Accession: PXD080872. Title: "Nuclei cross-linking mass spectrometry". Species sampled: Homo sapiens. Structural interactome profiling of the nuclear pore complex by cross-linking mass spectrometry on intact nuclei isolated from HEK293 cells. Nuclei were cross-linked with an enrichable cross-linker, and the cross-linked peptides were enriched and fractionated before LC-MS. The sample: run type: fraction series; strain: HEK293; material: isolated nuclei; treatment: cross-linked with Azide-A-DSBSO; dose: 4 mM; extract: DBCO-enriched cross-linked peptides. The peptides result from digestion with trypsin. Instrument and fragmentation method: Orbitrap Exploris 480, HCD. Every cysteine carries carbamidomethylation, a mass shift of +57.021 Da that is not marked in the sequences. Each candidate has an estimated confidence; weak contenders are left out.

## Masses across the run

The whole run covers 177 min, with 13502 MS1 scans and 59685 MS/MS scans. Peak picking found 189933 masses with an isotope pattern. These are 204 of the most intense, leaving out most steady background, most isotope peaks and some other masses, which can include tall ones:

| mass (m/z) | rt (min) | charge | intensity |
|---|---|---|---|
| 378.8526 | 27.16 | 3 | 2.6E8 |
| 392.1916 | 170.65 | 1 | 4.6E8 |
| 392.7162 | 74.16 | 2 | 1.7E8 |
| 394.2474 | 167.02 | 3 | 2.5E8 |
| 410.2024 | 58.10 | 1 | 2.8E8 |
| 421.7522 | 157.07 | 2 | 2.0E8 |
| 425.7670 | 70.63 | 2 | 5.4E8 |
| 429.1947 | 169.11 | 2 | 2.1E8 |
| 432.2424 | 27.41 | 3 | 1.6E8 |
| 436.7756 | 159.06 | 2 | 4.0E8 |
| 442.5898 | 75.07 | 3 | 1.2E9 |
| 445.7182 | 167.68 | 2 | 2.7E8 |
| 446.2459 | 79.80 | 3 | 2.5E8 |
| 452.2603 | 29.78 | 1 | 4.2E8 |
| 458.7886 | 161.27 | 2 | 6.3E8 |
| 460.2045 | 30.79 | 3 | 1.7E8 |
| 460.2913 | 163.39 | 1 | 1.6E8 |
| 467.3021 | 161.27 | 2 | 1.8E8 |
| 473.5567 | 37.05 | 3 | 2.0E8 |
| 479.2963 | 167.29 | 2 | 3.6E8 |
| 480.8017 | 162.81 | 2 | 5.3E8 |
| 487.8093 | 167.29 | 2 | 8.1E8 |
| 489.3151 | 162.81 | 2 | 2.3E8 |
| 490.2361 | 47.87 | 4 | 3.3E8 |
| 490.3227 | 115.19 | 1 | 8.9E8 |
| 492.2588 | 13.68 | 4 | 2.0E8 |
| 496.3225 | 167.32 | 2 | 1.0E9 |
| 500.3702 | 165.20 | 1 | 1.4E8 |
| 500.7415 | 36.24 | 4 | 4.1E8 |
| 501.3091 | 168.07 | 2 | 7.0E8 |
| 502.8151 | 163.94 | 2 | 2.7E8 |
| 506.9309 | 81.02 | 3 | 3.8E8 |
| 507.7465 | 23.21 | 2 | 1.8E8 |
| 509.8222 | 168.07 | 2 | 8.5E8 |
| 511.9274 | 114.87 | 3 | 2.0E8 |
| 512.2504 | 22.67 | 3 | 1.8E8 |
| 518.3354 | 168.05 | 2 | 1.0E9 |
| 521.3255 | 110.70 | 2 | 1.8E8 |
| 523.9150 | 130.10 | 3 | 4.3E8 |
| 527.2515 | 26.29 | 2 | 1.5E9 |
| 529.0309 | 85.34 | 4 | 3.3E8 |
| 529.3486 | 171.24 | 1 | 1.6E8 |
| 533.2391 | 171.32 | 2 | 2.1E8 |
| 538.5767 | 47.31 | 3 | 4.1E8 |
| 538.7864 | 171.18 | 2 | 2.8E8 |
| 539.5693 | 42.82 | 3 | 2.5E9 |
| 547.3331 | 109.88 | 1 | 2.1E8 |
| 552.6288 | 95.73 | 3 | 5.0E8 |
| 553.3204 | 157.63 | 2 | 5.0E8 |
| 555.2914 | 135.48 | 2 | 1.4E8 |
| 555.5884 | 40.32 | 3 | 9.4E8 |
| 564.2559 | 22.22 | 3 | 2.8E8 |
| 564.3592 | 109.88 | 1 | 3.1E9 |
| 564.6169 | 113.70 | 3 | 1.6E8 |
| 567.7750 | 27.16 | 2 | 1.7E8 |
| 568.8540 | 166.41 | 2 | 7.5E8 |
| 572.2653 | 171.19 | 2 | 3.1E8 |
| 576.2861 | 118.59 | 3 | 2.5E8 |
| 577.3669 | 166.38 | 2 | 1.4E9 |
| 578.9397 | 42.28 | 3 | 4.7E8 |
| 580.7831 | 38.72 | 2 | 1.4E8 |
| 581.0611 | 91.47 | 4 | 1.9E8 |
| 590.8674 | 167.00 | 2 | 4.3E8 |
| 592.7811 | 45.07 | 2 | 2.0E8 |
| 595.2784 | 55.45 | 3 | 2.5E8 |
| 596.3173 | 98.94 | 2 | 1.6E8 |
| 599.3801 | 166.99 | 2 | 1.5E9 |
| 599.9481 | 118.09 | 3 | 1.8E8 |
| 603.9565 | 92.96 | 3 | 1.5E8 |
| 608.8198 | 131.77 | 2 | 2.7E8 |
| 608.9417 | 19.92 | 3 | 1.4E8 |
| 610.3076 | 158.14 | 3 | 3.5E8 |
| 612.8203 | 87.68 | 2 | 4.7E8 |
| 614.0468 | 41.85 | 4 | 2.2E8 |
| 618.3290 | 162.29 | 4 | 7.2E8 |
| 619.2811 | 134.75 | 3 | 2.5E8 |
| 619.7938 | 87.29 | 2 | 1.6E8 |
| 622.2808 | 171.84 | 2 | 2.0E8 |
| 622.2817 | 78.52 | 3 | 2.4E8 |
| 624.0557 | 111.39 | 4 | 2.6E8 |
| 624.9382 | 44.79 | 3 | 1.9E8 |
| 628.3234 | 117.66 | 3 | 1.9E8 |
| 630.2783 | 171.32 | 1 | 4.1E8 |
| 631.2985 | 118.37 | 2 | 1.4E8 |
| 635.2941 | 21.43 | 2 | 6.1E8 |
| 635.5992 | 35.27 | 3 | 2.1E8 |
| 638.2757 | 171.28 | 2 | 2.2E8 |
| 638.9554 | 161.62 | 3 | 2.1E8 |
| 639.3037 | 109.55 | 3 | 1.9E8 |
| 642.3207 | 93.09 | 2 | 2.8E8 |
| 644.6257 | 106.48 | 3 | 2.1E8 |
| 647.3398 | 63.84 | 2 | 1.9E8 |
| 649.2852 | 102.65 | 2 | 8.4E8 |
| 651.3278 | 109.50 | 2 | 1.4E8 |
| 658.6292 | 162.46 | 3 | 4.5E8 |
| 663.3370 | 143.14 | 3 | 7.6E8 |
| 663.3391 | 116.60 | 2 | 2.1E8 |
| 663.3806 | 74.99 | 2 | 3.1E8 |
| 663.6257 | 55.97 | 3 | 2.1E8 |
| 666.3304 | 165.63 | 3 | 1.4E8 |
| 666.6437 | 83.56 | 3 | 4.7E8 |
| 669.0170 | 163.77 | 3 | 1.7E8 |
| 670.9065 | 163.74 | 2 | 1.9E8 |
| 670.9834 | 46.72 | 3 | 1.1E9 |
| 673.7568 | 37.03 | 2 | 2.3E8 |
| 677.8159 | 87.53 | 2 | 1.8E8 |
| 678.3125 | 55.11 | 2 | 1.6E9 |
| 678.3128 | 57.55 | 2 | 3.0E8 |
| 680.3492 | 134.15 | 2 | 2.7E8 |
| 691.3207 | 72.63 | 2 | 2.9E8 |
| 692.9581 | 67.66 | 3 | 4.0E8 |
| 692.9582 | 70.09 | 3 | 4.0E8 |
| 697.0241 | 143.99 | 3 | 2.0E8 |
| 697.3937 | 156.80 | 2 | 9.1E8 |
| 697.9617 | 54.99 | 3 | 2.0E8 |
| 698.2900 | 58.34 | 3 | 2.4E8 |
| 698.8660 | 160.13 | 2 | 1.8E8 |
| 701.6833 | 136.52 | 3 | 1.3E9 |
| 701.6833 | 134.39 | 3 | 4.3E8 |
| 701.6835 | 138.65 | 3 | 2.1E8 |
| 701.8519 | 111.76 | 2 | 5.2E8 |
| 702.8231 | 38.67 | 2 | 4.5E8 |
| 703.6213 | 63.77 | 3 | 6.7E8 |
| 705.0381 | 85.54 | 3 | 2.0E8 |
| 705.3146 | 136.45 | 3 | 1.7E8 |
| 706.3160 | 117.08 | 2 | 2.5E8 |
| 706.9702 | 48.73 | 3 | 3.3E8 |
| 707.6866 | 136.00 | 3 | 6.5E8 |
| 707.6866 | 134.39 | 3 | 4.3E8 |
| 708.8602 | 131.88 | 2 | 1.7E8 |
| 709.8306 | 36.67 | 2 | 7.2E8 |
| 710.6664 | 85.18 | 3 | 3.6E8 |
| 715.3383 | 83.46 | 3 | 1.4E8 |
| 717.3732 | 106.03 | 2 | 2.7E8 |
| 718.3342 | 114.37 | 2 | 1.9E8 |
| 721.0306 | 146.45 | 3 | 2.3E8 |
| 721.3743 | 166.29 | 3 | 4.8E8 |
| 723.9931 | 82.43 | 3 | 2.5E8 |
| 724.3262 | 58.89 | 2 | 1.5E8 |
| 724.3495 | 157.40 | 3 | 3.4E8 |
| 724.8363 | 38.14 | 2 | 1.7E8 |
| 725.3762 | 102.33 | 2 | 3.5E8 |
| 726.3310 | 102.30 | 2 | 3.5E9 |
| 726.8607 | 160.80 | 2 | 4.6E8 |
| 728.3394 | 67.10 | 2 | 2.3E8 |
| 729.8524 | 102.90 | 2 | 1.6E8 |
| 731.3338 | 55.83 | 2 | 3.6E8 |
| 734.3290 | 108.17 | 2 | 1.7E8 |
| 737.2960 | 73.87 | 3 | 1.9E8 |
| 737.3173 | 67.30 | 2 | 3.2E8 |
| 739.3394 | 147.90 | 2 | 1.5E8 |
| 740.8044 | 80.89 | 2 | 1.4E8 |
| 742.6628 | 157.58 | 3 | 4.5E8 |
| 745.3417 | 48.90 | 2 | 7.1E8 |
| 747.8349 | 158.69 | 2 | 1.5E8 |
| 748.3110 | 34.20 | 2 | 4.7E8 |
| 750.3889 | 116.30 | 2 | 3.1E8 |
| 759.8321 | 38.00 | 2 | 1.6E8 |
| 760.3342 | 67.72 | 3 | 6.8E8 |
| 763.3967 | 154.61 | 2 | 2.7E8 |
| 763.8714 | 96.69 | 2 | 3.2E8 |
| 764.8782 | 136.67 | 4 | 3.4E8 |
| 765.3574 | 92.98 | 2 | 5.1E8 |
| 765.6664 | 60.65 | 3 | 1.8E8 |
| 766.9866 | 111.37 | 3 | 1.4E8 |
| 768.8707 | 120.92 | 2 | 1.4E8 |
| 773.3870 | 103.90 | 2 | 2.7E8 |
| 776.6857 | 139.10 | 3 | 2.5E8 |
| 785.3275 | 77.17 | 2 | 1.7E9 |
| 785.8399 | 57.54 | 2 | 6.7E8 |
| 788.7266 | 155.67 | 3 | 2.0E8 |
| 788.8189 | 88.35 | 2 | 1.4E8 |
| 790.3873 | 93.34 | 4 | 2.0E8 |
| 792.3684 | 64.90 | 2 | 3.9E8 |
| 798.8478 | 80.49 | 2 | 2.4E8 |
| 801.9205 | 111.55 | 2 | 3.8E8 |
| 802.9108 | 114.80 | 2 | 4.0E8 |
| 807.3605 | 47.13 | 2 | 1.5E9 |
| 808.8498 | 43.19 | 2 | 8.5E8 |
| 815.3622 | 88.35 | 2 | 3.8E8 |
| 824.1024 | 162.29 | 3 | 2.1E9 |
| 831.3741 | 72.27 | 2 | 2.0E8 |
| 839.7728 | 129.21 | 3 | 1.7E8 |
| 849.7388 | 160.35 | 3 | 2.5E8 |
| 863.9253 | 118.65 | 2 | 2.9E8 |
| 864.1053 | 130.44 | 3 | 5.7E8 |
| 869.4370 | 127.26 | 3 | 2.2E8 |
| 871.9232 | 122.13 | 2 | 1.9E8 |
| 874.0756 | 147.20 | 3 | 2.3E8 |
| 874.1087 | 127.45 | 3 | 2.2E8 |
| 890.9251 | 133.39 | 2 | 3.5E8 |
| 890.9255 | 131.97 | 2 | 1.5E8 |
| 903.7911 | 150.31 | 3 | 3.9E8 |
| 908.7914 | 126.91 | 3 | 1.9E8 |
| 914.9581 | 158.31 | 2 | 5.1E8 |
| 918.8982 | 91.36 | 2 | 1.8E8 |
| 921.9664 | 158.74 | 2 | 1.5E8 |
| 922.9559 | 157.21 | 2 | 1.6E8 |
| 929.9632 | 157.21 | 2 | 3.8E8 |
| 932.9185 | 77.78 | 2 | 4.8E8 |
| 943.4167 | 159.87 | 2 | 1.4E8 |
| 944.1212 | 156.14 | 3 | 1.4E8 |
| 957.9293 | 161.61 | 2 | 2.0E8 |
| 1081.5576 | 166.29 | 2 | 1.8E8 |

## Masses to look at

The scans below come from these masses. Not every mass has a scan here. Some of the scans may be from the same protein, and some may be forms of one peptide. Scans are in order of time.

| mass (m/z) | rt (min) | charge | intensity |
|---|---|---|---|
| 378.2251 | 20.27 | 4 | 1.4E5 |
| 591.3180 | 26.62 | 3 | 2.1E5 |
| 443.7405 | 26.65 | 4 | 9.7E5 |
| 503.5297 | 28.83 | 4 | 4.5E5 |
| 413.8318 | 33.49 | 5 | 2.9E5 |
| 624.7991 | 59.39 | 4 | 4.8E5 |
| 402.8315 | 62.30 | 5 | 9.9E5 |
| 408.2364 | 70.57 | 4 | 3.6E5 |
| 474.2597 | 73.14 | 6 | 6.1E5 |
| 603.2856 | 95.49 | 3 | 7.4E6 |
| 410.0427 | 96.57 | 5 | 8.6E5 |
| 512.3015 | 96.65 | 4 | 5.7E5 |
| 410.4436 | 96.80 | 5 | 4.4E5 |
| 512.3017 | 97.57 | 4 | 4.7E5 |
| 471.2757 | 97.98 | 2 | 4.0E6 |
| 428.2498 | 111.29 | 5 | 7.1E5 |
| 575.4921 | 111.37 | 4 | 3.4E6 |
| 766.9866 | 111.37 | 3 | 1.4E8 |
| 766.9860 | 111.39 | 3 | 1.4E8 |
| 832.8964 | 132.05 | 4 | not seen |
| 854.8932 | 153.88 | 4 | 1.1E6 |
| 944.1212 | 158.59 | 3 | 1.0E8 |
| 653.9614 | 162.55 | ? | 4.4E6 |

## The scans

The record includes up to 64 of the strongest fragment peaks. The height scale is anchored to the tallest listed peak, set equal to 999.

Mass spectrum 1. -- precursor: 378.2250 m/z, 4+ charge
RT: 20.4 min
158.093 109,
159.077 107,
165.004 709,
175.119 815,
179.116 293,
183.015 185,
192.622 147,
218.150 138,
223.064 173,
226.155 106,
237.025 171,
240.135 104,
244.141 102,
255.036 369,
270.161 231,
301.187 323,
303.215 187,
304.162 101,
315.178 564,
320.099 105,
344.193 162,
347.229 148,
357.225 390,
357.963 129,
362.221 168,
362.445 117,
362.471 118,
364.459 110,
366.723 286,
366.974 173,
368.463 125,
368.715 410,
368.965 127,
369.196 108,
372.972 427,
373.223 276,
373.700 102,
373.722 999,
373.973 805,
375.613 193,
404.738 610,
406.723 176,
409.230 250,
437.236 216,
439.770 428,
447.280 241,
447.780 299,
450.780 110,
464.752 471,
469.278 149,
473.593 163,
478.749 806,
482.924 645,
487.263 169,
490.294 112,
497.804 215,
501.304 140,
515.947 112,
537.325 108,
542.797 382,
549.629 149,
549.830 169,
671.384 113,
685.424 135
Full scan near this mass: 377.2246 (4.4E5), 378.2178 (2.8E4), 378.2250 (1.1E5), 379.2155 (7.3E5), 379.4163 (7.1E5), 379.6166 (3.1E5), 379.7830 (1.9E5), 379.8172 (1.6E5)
ID: SRAPPTSKPKAELK
Estimated confidence: probable
Source protein: Ankyrin repeat and SAM domain-containing protein 1A (ANKS1A, Q92625)
Peak identities: b3^2 (158.093), b2 (244.141), b3 (315.178), prec-18^4 (373.722), prec-18^4 iso1 (373.973), y8^2 (450.780), y9^2 (501.304), y10^2 (549.830), y6 (685.424)

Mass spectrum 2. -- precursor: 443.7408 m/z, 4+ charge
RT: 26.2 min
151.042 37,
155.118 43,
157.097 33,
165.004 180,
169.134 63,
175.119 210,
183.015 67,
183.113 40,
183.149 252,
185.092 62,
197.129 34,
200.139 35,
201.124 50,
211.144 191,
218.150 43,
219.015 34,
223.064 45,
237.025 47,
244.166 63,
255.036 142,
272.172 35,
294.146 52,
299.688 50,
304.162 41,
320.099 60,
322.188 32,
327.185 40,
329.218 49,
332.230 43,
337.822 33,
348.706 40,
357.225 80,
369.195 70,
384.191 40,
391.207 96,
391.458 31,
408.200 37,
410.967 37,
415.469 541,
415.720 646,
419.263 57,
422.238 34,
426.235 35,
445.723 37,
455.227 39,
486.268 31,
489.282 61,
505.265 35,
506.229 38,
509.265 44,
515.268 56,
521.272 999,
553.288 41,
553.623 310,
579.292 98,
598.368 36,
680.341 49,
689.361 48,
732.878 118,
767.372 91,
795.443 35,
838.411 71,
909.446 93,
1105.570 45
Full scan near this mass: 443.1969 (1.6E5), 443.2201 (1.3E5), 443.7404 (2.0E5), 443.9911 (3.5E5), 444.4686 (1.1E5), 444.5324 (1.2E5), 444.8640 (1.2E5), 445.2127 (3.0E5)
ID: LPPSGSKPVAASTCSGKK
Estimated confidence: confident
Source protein: Protein regulator of cytokinesis 1 (PRC1, O43663)
Peak identities: internal-PS-28 (157.097), internal-PV-28 (169.134), a2 (183.149), internal-PS (185.092), internal-PV (197.129), b2 (211.144), y3 (332.230), y11^3 (369.195), y7^2 (384.191), y16^4 (391.207), y16^4 iso1 (391.458), y17^4 (415.469), y17^4 iso1 (415.720), y4 (419.263), internal-PVAAS (426.235), y9^2 (455.227), y16^3 (521.272), y11^2 (553.288), y17^3 (553.623), y5 (579.292), y6 (680.341), y14^2 (689.361), y15^2 (732.878), y7 (767.372), y8 (838.411), y9 (909.446), y11 (1105.570)

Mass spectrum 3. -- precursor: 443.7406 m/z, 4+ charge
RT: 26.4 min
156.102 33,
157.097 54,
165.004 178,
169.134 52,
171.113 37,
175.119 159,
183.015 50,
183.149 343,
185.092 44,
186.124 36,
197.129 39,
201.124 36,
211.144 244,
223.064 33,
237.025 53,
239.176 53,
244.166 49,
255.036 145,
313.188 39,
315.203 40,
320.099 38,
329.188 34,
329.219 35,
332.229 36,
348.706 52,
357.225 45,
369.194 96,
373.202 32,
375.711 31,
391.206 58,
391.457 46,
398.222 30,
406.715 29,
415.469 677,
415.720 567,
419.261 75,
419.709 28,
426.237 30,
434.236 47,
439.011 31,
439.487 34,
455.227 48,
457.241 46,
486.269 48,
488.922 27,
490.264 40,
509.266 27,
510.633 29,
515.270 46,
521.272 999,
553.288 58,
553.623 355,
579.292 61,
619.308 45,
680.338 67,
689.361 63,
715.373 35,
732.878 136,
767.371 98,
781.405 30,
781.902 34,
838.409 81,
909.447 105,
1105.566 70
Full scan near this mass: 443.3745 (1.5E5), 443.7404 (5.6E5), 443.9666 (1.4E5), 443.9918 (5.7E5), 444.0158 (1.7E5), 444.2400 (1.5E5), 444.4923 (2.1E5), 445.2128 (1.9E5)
Same precursor as scan 2 and at about the same time. Shared peaks include that scan's y11^2, y11^3, y14^2, y15^2, y16^3, y16^4, y17^3 and y17^4.
ID: LPPSGSKPVAASTCSGKK
Estimated confidence: confident
Source protein: Protein regulator of cytokinesis 1 (PRC1, O43663)
Peak identities: internal-PS-28 (157.097), internal-PV-28 (169.134), internal-VA (171.113), a2 (183.149), internal-PS (185.092), internal-GK (186.124), internal-PV (197.129), b2 (211.144), internal-SKP (313.188), y3-17 (315.203), y3 (332.229), y11^3 (369.194), y16^4 (391.206), y16^4 iso1 (391.457), y17^4 (415.469), y17^4 iso1 (415.720), y4 (419.261), y8^2 (419.709), internal-PVAAS (426.237), b5-18 (434.236), prec-17^4 (439.487), y9^2 (455.227), internal-PSGSK (457.241), y15^3 (488.922), y16^3 (521.272), y11^2 (553.288), y17^3 (553.623), y5 (579.292), y6 (680.338), y14^2 (689.361), y15^2 (732.878), y7 (767.371), y16^2 (781.405), y16^2 iso1 (781.902), y8 (838.409), y9 (909.447), y11 (1105.566)

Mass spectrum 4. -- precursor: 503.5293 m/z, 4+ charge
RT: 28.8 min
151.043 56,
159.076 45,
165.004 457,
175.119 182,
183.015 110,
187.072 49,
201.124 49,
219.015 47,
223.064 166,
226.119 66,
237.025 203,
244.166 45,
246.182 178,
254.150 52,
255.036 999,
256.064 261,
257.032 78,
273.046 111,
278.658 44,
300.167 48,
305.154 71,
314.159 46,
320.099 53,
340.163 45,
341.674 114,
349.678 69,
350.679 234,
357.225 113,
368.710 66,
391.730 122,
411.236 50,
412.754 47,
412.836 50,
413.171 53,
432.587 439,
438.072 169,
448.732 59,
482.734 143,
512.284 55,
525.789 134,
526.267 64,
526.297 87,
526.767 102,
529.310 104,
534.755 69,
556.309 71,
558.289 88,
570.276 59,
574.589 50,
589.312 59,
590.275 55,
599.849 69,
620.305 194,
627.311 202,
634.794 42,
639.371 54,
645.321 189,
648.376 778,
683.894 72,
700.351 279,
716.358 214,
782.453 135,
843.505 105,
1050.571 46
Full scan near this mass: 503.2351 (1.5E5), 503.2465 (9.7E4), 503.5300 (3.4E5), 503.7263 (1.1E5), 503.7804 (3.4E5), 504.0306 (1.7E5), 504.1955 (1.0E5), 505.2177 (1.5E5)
ID: KPASSSSAPQNIPKRTDVK
Estimated confidence: probable
Source protein: Enhancer of mRNA-decapping protein 3 (EDC3, Q96F86)
Peak identities: y2 (246.182), b7-18^2 (314.159), internal-PQN (340.163), b8-18^2 (349.678), y11^3 (432.587), b6 (558.289), b17^3 (589.312), y10^2 (599.849), b7-18 (627.311), y11-18^2 (639.371), b7 (645.321), y11^2 (648.376), y12^2 (683.894), b8 (716.358), y7 (843.505)

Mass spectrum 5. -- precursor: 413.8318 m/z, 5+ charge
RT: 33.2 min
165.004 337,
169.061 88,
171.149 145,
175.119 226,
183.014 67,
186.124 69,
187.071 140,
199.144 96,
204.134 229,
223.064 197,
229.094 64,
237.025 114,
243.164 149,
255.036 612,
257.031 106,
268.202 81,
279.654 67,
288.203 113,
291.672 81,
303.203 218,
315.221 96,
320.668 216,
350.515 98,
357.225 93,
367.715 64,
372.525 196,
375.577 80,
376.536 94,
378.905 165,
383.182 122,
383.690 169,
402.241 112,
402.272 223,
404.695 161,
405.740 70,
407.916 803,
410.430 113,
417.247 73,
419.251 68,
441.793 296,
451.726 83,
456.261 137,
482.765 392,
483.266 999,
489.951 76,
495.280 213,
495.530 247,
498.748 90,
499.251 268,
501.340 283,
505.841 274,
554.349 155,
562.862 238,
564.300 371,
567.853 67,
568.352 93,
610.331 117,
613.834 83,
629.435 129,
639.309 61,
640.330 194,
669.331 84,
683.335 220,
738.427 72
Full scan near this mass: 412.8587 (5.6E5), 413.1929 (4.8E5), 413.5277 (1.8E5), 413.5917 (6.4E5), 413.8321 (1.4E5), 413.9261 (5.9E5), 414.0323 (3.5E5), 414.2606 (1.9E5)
ID: SGRPAELKVPKDRPQGSSR
Estimated confidence: probable
Source protein: Calmodulin-regulated spectrin-associated protein 1 (CAMSAP1, Q5T5Y3)
Peak identities: y1 (175.119), y10^3 (376.536), prec-17^5 (410.430), y8^2 (451.726), y13^3 (489.951), y10^2 (564.300), y11^2 (613.834)

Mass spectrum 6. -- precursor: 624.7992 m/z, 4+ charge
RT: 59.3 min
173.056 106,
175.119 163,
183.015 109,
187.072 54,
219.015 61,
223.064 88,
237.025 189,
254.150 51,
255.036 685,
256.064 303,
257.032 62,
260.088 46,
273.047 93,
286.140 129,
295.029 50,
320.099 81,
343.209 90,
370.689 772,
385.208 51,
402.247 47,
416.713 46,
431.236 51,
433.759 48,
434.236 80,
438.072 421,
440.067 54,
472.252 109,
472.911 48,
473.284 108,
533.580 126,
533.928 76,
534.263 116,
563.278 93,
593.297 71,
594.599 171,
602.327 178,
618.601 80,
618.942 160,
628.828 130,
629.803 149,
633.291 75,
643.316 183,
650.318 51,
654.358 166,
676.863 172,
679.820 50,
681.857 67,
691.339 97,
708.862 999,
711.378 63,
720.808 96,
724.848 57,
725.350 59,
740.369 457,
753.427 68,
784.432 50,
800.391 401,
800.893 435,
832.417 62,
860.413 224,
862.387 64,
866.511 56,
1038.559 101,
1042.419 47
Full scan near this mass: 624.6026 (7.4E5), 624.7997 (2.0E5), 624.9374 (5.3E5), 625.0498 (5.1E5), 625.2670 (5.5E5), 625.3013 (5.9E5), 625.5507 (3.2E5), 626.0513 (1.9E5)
ID: AETLSGLGDSGAAGAAALSSASSETGTR with an M+1 precursor
Estimated confidence: possible
Source protein: Scaffold attachment factor B1 (SAFB, Q15424), if the peptide is right
Peak identities: y1 (175.119), y4 (434.236), y5 (563.278), y6-17 (633.291), y6 (650.318), b7-18 (654.358), b8-18 (711.378)

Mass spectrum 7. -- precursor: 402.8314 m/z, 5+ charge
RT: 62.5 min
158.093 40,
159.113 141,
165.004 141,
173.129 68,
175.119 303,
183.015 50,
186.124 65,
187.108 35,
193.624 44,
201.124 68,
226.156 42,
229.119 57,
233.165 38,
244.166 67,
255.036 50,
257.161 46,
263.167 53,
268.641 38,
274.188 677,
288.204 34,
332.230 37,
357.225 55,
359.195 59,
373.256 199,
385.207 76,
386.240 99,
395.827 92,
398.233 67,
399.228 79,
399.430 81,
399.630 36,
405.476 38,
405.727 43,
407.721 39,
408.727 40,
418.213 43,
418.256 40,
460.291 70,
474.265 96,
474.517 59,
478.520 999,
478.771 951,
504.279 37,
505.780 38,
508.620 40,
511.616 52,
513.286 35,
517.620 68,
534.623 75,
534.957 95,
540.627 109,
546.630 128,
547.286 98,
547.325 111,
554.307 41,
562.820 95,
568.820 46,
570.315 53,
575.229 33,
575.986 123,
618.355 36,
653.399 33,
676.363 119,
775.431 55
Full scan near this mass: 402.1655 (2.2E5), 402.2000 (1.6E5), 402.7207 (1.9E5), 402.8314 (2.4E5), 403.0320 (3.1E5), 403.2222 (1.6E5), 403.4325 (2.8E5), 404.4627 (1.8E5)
ID: VGKNNFRPPPKVESSVVR
Estimated confidence: confident
Source protein: Dimethyladenosine transferase (DIMT1, Q9UNQ2)
Peak identities: y1-17 (158.093), y1 (175.119), y2-17 (257.161), y2 (274.188), y3 (373.256), prec-17^5 (399.430), prec-17^5 iso1 (399.630), b7^2 (408.727), y4 (460.291), b9^2 (505.780), b14^3 (517.620), b15^3 (546.630), y5 (547.325), b10^2 (554.307), y15^3 (575.986), b11^2 (618.355), y6 (676.363), y7 (775.431)

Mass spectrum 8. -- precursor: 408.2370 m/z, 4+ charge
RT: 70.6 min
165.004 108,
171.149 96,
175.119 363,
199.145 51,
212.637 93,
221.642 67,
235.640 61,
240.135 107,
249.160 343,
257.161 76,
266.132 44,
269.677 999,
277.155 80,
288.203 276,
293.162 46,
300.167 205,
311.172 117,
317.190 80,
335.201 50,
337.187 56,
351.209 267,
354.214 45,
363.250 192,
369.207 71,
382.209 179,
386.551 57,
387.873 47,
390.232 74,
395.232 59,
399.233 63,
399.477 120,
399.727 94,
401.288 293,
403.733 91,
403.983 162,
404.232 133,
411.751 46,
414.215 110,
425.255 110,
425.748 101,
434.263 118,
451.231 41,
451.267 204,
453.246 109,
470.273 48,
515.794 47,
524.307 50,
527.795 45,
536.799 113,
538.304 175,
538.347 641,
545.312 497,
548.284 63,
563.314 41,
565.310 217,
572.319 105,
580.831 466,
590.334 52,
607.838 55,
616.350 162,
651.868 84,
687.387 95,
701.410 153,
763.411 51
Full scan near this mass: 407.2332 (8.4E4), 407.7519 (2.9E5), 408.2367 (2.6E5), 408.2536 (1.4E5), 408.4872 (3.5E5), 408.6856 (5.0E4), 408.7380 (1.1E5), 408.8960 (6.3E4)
ID: QKAAAAGRIPTNYLR
Estimated confidence: confident
Source protein: Polyribonucleotide nucleotidyltransferase 1, mitochondrial (PNPT1, Q8TCS8)
Peak identities: y1 (175.119), b5^2 (235.640), b2-17 (240.135), internal-YL-28 (249.160), b2 (257.161), internal-YL (277.155), y2 (288.203), b3-17 (311.172), b8-17^2 (369.207), y6^2 (382.209), b4 (399.233), prec-18^4 (403.733), prec-17^4 (403.983), prec-17^4 iso1 (404.232), b9-18^2 (425.255), b9-17^2 (425.748), b9^2 (434.263), y3 (451.267), b5-17 (453.246), b5 (470.273), b11-18^2 (524.307), y9-17^2 (536.799), y9^2 (545.312), y4-17 (548.284), y4 (565.310), y10-17^2 (572.319), y10^2 (580.831), b12^2 (590.334), y11-17^2 (607.838), y11^2 (616.350), y12^2 (651.868), y13^2 (687.387), y6 (763.411)

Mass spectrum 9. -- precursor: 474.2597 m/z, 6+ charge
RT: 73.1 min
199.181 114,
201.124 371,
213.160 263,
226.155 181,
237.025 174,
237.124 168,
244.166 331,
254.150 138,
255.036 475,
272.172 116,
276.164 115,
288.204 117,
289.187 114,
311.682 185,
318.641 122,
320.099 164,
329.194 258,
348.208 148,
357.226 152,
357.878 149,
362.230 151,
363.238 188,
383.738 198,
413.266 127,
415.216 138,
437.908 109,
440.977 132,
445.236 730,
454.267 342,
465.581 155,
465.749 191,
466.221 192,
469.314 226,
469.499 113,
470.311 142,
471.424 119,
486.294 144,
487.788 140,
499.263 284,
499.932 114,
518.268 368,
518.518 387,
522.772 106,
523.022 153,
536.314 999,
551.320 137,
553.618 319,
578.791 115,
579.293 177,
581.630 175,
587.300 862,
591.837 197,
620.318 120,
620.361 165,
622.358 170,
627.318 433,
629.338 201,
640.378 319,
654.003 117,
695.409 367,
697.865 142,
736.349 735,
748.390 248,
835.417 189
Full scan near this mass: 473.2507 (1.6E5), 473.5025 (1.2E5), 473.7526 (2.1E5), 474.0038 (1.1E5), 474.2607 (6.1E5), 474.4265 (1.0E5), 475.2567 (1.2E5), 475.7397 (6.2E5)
ID: VKQIGGGIQSITYTHNGDISRKPNTR
Estimated confidence: probable
Source protein: DNA-directed RNA polymerase, mitochondrial (POLRMT, O00411)
Peak identities: b4-18^2 (226.155), y2 (276.164), internal-ISR (357.226), y12^3 (465.581), b4 (469.314), prec-17^6 (471.424), y8^2 (486.294), y13^3 (499.263), y14^3 (553.618), y15^3 (587.300), y11^2 (629.338), b7 (640.378), y17^3 (654.003), y12^2 (697.865), y13^2 (748.390)

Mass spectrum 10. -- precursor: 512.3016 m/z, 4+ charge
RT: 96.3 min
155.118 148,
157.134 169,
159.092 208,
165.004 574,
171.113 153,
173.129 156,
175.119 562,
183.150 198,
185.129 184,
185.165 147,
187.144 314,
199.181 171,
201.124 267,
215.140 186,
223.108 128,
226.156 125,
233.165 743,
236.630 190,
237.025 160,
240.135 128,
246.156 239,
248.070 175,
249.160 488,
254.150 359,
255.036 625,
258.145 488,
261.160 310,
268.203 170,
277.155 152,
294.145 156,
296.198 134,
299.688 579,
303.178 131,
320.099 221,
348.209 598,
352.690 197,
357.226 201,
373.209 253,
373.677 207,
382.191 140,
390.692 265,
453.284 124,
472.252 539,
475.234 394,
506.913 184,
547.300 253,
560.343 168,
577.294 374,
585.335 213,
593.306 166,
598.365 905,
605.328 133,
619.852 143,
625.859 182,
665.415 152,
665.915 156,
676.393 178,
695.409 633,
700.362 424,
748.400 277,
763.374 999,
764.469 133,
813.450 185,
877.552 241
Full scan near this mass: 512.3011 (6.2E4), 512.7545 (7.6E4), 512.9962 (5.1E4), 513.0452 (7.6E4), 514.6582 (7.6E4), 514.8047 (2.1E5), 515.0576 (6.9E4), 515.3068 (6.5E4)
ID: SCKVPGLGKPLTLPPKPEK
Estimated confidence: probable
Source protein: 182 kDa tankyrase-1-binding protein (TNKS1BP1, Q9C0C2)
Peak identities: b2 (248.070), internal-VPG (254.150), y2-18 (258.145), y6^2 (348.209), y3 (373.209), internal-PGLGK (453.284), b4 (475.234), y10^2 (560.343), b12^2 (619.852), b13^2 (676.393), y6 (695.409)

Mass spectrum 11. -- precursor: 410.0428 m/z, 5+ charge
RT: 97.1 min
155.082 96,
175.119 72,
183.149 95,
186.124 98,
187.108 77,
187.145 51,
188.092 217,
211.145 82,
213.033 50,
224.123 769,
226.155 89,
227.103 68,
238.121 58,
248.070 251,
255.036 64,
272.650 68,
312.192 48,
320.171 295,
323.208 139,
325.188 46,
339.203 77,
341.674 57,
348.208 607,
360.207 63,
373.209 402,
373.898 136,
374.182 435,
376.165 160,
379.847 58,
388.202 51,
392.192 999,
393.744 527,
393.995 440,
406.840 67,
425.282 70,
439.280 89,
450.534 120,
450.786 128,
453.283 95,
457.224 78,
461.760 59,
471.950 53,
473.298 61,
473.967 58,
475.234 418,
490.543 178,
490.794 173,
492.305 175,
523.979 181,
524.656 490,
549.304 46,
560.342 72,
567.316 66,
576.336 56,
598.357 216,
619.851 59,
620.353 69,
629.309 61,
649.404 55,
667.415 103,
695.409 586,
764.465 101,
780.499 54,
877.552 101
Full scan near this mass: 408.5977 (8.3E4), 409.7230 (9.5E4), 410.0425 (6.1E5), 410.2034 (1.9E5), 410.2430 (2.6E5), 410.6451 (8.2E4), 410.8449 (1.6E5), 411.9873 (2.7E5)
The same neutral mass as scan 10, in a different charge state. Recurring here: scan 10's b2, b4, b12^2, y3, y6, y6^2 and y10^2.
ID: SCKVPGLGKPLTLPPKPEK
Estimated confidence: confident
Source protein: 182 kDa tankyrase-1-binding protein (TNKS1BP1, Q9C0C2)
Peak identities: y3^2 (187.108), b4^2 (238.121), b2 (248.070), internal-PLT (312.192), internal-PPK (323.208), internal-PGLG (325.188), y6-18^2 (339.203), y6^2 (348.208), y3 (373.209), y10^3 (373.898), b3 (376.165), internal-CKV (388.202), internal-PGLGK (453.283), b4-18 (457.224), y13^3 (473.298), b4 (475.234), y14^3 (492.305), y15^3 (524.656), internal-PPKPE (549.304), y10^2 (560.342), y5 (598.357), b12^2 (619.851), b12^2 iso1 (620.353), b6 (629.309), y6 (695.409)

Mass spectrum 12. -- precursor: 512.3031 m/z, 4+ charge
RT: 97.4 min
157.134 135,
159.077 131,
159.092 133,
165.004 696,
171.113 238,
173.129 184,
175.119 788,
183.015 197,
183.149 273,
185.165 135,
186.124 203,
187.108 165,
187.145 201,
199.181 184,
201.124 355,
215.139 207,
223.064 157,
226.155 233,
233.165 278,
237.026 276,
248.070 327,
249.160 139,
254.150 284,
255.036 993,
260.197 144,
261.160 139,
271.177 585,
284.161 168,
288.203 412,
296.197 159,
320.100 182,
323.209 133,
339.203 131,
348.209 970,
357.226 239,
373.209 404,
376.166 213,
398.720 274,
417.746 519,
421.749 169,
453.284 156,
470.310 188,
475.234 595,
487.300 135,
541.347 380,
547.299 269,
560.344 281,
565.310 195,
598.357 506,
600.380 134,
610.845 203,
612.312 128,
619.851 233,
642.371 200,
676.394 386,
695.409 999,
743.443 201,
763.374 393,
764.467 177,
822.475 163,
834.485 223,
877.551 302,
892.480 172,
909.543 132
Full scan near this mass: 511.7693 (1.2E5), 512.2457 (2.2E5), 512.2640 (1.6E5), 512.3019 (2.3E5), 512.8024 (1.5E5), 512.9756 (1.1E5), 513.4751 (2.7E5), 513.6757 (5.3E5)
The same neutral mass as scan 11, at another charge and at about the same time. Shared peaks include scan 11's b4, b12^2, y3, y3^2, y5, y6, y6^2 and y10^2.
ID: SCKVPGLGKPLTLPPKPEK
Estimated confidence: confident
Source protein: 182 kDa tankyrase-1-binding protein (TNKS1BP1, Q9C0C2)
Peak identities: y3^2 (187.108), b2 (248.070), internal-VPG (254.150), internal-PPK (323.209), y6-18^2 (339.203), y6^2 (348.209), y3 (373.209), b3 (376.166), internal-PGLGK (453.284), b4 (475.234), y10^2 (560.344), y5 (598.357), y17^3 (600.380), b12-18^2 (610.845), b12^2 (619.851), b13^2 (676.394), y6 (695.409), y8 (909.543)

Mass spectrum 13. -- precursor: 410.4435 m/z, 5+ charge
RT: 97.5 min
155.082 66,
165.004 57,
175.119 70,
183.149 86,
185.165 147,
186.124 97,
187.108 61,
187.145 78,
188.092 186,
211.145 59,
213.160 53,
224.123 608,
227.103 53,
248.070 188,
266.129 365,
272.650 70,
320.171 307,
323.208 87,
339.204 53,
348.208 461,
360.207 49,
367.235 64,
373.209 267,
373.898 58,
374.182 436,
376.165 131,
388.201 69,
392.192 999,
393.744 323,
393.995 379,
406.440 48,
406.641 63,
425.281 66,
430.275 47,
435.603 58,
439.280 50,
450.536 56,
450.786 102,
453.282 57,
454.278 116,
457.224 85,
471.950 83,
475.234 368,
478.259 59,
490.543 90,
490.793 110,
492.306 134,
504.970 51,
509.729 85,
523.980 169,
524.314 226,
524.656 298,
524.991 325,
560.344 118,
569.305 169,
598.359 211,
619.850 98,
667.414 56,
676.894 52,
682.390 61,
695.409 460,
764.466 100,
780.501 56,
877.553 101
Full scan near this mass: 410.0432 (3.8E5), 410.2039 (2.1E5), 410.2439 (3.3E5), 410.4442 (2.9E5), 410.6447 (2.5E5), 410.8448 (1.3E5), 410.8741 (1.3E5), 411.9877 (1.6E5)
ID: SCKVPGLGKPLTLPPKPEK with an M+2 precursor
Estimated confidence: confident
Source protein: 182 kDa tankyrase-1-binding protein (TNKS1BP1, Q9C0C2)
Peak identities: y3^2 (187.108), b2 (248.070), internal-PPK (323.208), y6-18^2 (339.204), y6^2 (348.208), internal-VPGL (367.235), y3 (373.209), y10^3 (373.898), b3 (376.165), internal-CKV (388.201), prec-18^5 (406.440), prec-17^5 (406.641), y12^3 (435.603), internal-PGLGK (453.282), b4-18 (457.224), b4 (475.234), y14^3 (492.306), y15^3 (524.656), y15^3 iso1 (524.991), y10^2 (560.344), y5 (598.359), b12^2 (619.850), y6 (695.409)

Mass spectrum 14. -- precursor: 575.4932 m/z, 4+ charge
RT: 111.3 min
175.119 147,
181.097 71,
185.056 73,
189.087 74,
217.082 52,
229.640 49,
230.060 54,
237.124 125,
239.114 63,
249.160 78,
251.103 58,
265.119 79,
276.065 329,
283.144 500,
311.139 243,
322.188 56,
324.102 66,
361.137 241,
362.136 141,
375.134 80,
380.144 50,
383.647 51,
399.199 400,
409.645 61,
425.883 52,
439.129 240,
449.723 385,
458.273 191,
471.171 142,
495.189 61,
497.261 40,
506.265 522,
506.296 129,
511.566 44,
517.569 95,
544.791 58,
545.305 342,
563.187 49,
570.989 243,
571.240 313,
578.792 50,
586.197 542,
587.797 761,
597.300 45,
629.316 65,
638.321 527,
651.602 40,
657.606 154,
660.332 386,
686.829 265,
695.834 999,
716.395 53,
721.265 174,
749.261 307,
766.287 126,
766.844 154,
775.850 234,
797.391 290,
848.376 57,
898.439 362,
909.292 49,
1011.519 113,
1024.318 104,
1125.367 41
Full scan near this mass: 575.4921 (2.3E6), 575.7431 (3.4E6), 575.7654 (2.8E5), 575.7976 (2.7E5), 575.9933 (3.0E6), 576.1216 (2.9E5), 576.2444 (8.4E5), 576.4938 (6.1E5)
ID: FYCDYCDTYLTHDSPSVR
Estimated confidence: confident
Source protein: U1 small nuclear ribonucleoprotein C (SNRPC, P09234)
Peak identities: y1 (175.119), internal-DT-28 (189.087), internal-DT (217.082), y4^2 (229.640), internal-TY-28 (237.124), internal-TH (239.114), internal-TY (265.119), internal-CD (276.065), a2 (283.144), b2 (311.139), internal-YC (324.102), internal-DTY-18 (362.136), internal-DTY (380.144), y7^2 (399.199), y11^3 (425.883), internal-YCD (439.129), y8^2 (449.723), y4 (458.273), b3 (471.171), y9-18^2 (497.261), y9^2 (506.265), y13^3 (517.569), y5 (545.305), prec-18^4 (570.989), prec-17^4 (571.240), y10-18^2 (578.792), b4 (586.197), y10^2 (587.797), y11-18^2 (629.316), y11^2 (638.321), y6 (660.332), y12-18^2 (686.829), y12^2 (695.834), a5 (721.265), b5 (749.261), y13-18^2 (766.844), y13^2 (775.850), y7 (797.391), y14-18^2 (848.376), y8 (898.439), b6 (909.292), y9 (1011.519), b7 (1024.318), b8 (1125.367)

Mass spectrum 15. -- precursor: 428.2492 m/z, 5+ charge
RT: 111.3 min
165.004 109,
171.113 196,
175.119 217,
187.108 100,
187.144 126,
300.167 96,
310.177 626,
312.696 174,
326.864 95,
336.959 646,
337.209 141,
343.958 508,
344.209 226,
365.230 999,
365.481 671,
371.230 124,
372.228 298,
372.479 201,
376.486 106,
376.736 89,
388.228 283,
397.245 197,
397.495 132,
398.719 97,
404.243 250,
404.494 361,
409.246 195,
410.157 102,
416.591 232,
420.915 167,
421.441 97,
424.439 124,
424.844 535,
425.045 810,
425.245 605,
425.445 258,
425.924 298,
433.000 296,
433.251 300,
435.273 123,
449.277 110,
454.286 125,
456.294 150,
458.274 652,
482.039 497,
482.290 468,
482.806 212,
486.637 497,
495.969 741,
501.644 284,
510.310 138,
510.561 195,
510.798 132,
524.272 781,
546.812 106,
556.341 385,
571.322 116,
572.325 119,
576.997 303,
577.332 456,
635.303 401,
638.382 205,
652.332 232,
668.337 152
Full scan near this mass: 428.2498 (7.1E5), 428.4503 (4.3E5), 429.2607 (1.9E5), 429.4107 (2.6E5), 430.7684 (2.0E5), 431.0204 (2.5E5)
ID: PTRPTDKPLRLPLQDVYK
Estimated confidence: confident
Source protein: Elongation factor 1-alpha 1 (EEF1A1, P68104) (or a close relative)
Peak identities: a2 (171.113), y2 (310.177), b10^3 (388.228), b7^2 (398.719), y3 (409.246), prec-17^5 (424.844), prec-17^5 iso1 (425.045), prec-17^5 iso2 (425.245), prec-17^5 iso3 (425.445), b11^3 (425.924), b12^3 (458.274), b13^3 (495.969), y4 (524.272), b15^3 (576.997), b15^3 iso1 (577.332), y5-17 (635.303), b11^2 (638.382), y5 (652.332), b6 (668.337)

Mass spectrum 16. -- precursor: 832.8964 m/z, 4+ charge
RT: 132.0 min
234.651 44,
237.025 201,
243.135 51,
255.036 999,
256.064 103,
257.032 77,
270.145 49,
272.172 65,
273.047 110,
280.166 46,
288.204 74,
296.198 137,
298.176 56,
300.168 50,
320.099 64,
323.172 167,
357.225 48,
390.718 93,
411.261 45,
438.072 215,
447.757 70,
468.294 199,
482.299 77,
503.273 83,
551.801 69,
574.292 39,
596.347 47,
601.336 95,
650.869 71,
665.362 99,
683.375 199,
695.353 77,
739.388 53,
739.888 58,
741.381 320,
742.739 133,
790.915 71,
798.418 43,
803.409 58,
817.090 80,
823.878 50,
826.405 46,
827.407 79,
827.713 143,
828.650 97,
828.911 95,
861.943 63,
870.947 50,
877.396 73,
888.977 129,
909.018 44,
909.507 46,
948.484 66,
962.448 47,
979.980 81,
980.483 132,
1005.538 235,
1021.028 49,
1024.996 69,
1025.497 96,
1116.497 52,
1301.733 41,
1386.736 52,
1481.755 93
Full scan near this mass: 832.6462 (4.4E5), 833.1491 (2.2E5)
ID: unidentified

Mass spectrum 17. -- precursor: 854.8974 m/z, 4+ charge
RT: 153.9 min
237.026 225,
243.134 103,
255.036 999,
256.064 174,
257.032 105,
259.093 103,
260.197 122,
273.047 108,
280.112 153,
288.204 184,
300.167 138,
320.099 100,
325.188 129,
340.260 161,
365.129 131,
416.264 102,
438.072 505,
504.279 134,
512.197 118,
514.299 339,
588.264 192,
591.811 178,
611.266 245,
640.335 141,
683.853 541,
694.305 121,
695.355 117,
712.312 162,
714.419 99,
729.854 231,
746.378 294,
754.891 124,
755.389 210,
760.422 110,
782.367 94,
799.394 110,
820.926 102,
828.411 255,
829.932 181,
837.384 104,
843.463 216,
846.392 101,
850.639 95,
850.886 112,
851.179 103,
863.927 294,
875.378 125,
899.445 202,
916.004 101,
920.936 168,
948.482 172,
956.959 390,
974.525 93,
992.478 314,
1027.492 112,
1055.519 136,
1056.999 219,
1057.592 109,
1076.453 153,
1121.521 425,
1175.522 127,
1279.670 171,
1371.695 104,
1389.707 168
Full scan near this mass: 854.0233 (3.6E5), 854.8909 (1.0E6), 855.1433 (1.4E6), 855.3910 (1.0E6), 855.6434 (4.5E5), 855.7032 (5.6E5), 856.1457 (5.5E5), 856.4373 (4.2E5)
ID: CFGFVTYSNVEEADAAM(ox)AASPHAVDGNTVELK
Estimated confidence: probable
Source protein: Heterogeneous nuclear ribonucleoprotein A0 (HNRNPA0, Q13151)
Peak identities: internal-EL (243.134), internal-EE (259.093), y2 (260.197), a2 (280.112), b3 (365.129), b4 (512.197), y11^2 (591.811), b5 (611.266), y12^2 (640.335), y13^2 (683.853), b6-18 (694.305), b6 (712.312), y15-17^2 (746.378), y15^2 (754.891), y15^2 iso1 (755.389), y7 (760.422), y16^2 (828.411), prec-17^4 (850.639), prec-17^4 iso1 (850.886), y17^2 (863.927), b7 (875.378), y18^2 (899.445), y19^2 (956.959), y9 (974.525), y20^2 (992.478), y21^2 (1056.999), b9 (1076.453), y22^2 (1121.521), b10 (1175.522), y12 (1279.670)

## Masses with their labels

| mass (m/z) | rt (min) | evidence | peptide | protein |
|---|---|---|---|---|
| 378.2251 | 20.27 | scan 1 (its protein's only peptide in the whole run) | SRAPPTSKPKAELK | ANKS1A (rests on one peptide) |
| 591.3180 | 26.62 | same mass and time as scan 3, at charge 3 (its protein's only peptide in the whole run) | LPPSGSKPVAASTCSGKK | PRC1 (rests on one peptide) |
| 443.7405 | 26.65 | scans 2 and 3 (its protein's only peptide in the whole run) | LPPSGSKPVAASTCSGKK | PRC1 (rests on one peptide) |
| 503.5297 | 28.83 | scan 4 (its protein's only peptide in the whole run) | KPASSSSAPQNIPKRTDVK | EDC3 (rests on one peptide) |
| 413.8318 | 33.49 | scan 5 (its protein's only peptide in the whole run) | SGRPAELKVPKDRPQGSSR | CAMSAP1 (rests on one peptide) |
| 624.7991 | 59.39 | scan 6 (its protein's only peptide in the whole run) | AETLSGLGDSGAAGAAALSSASSETGTR with an M+1 precursor (uncertain) | SAFB, if the peptide is right (rests on one peptide) |
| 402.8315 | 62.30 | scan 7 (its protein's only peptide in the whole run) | VGKNNFRPPPKVESSVVR | DIMT1 (rests on one peptide) |
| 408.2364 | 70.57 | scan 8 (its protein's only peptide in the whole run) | QKAAAAGRIPTNYLR | PNPT1 (rests on one peptide) |
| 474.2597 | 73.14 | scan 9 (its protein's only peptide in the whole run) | VKQIGGGIQSITYTHNGDISRKPNTR | POLRMT (rests on one peptide) |
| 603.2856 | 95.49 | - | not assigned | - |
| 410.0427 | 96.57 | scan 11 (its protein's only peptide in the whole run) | SCKVPGLGKPLTLPPKPEK | TNKS1BP1 (rests on one peptide) |
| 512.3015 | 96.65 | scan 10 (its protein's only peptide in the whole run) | SCKVPGLGKPLTLPPKPEK | TNKS1BP1 (rests on one peptide) |
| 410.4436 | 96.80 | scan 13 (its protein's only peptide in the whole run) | SCKVPGLGKPLTLPPKPEK with an M+2 precursor | TNKS1BP1 (rests on one peptide) |
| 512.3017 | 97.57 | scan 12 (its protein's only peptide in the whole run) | SCKVPGLGKPLTLPPKPEK | TNKS1BP1 (rests on one peptide) |
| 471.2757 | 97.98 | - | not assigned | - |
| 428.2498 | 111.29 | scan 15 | PTRPTDKPLRLPLQDVYK | EEF1A1 (or a close relative) |
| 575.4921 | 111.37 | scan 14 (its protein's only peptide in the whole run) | FYCDYCDTYLTHDSPSVR | SNRPC (rests on one peptide) |
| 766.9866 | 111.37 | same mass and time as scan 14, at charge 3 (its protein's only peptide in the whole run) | FYCDYCDTYLTHDSPSVR | SNRPC (rests on one peptide) |
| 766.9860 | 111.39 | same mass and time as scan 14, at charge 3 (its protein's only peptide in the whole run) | FYCDYCDTYLTHDSPSVR | SNRPC (rests on one peptide) |
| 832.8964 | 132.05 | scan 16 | not assigned | - |
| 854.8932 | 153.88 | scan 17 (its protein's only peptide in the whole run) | CFGFVTYSNVEEADAAM(ox)AASPHAVDGNTVELK | HNRNPA0 (rests on one peptide) |
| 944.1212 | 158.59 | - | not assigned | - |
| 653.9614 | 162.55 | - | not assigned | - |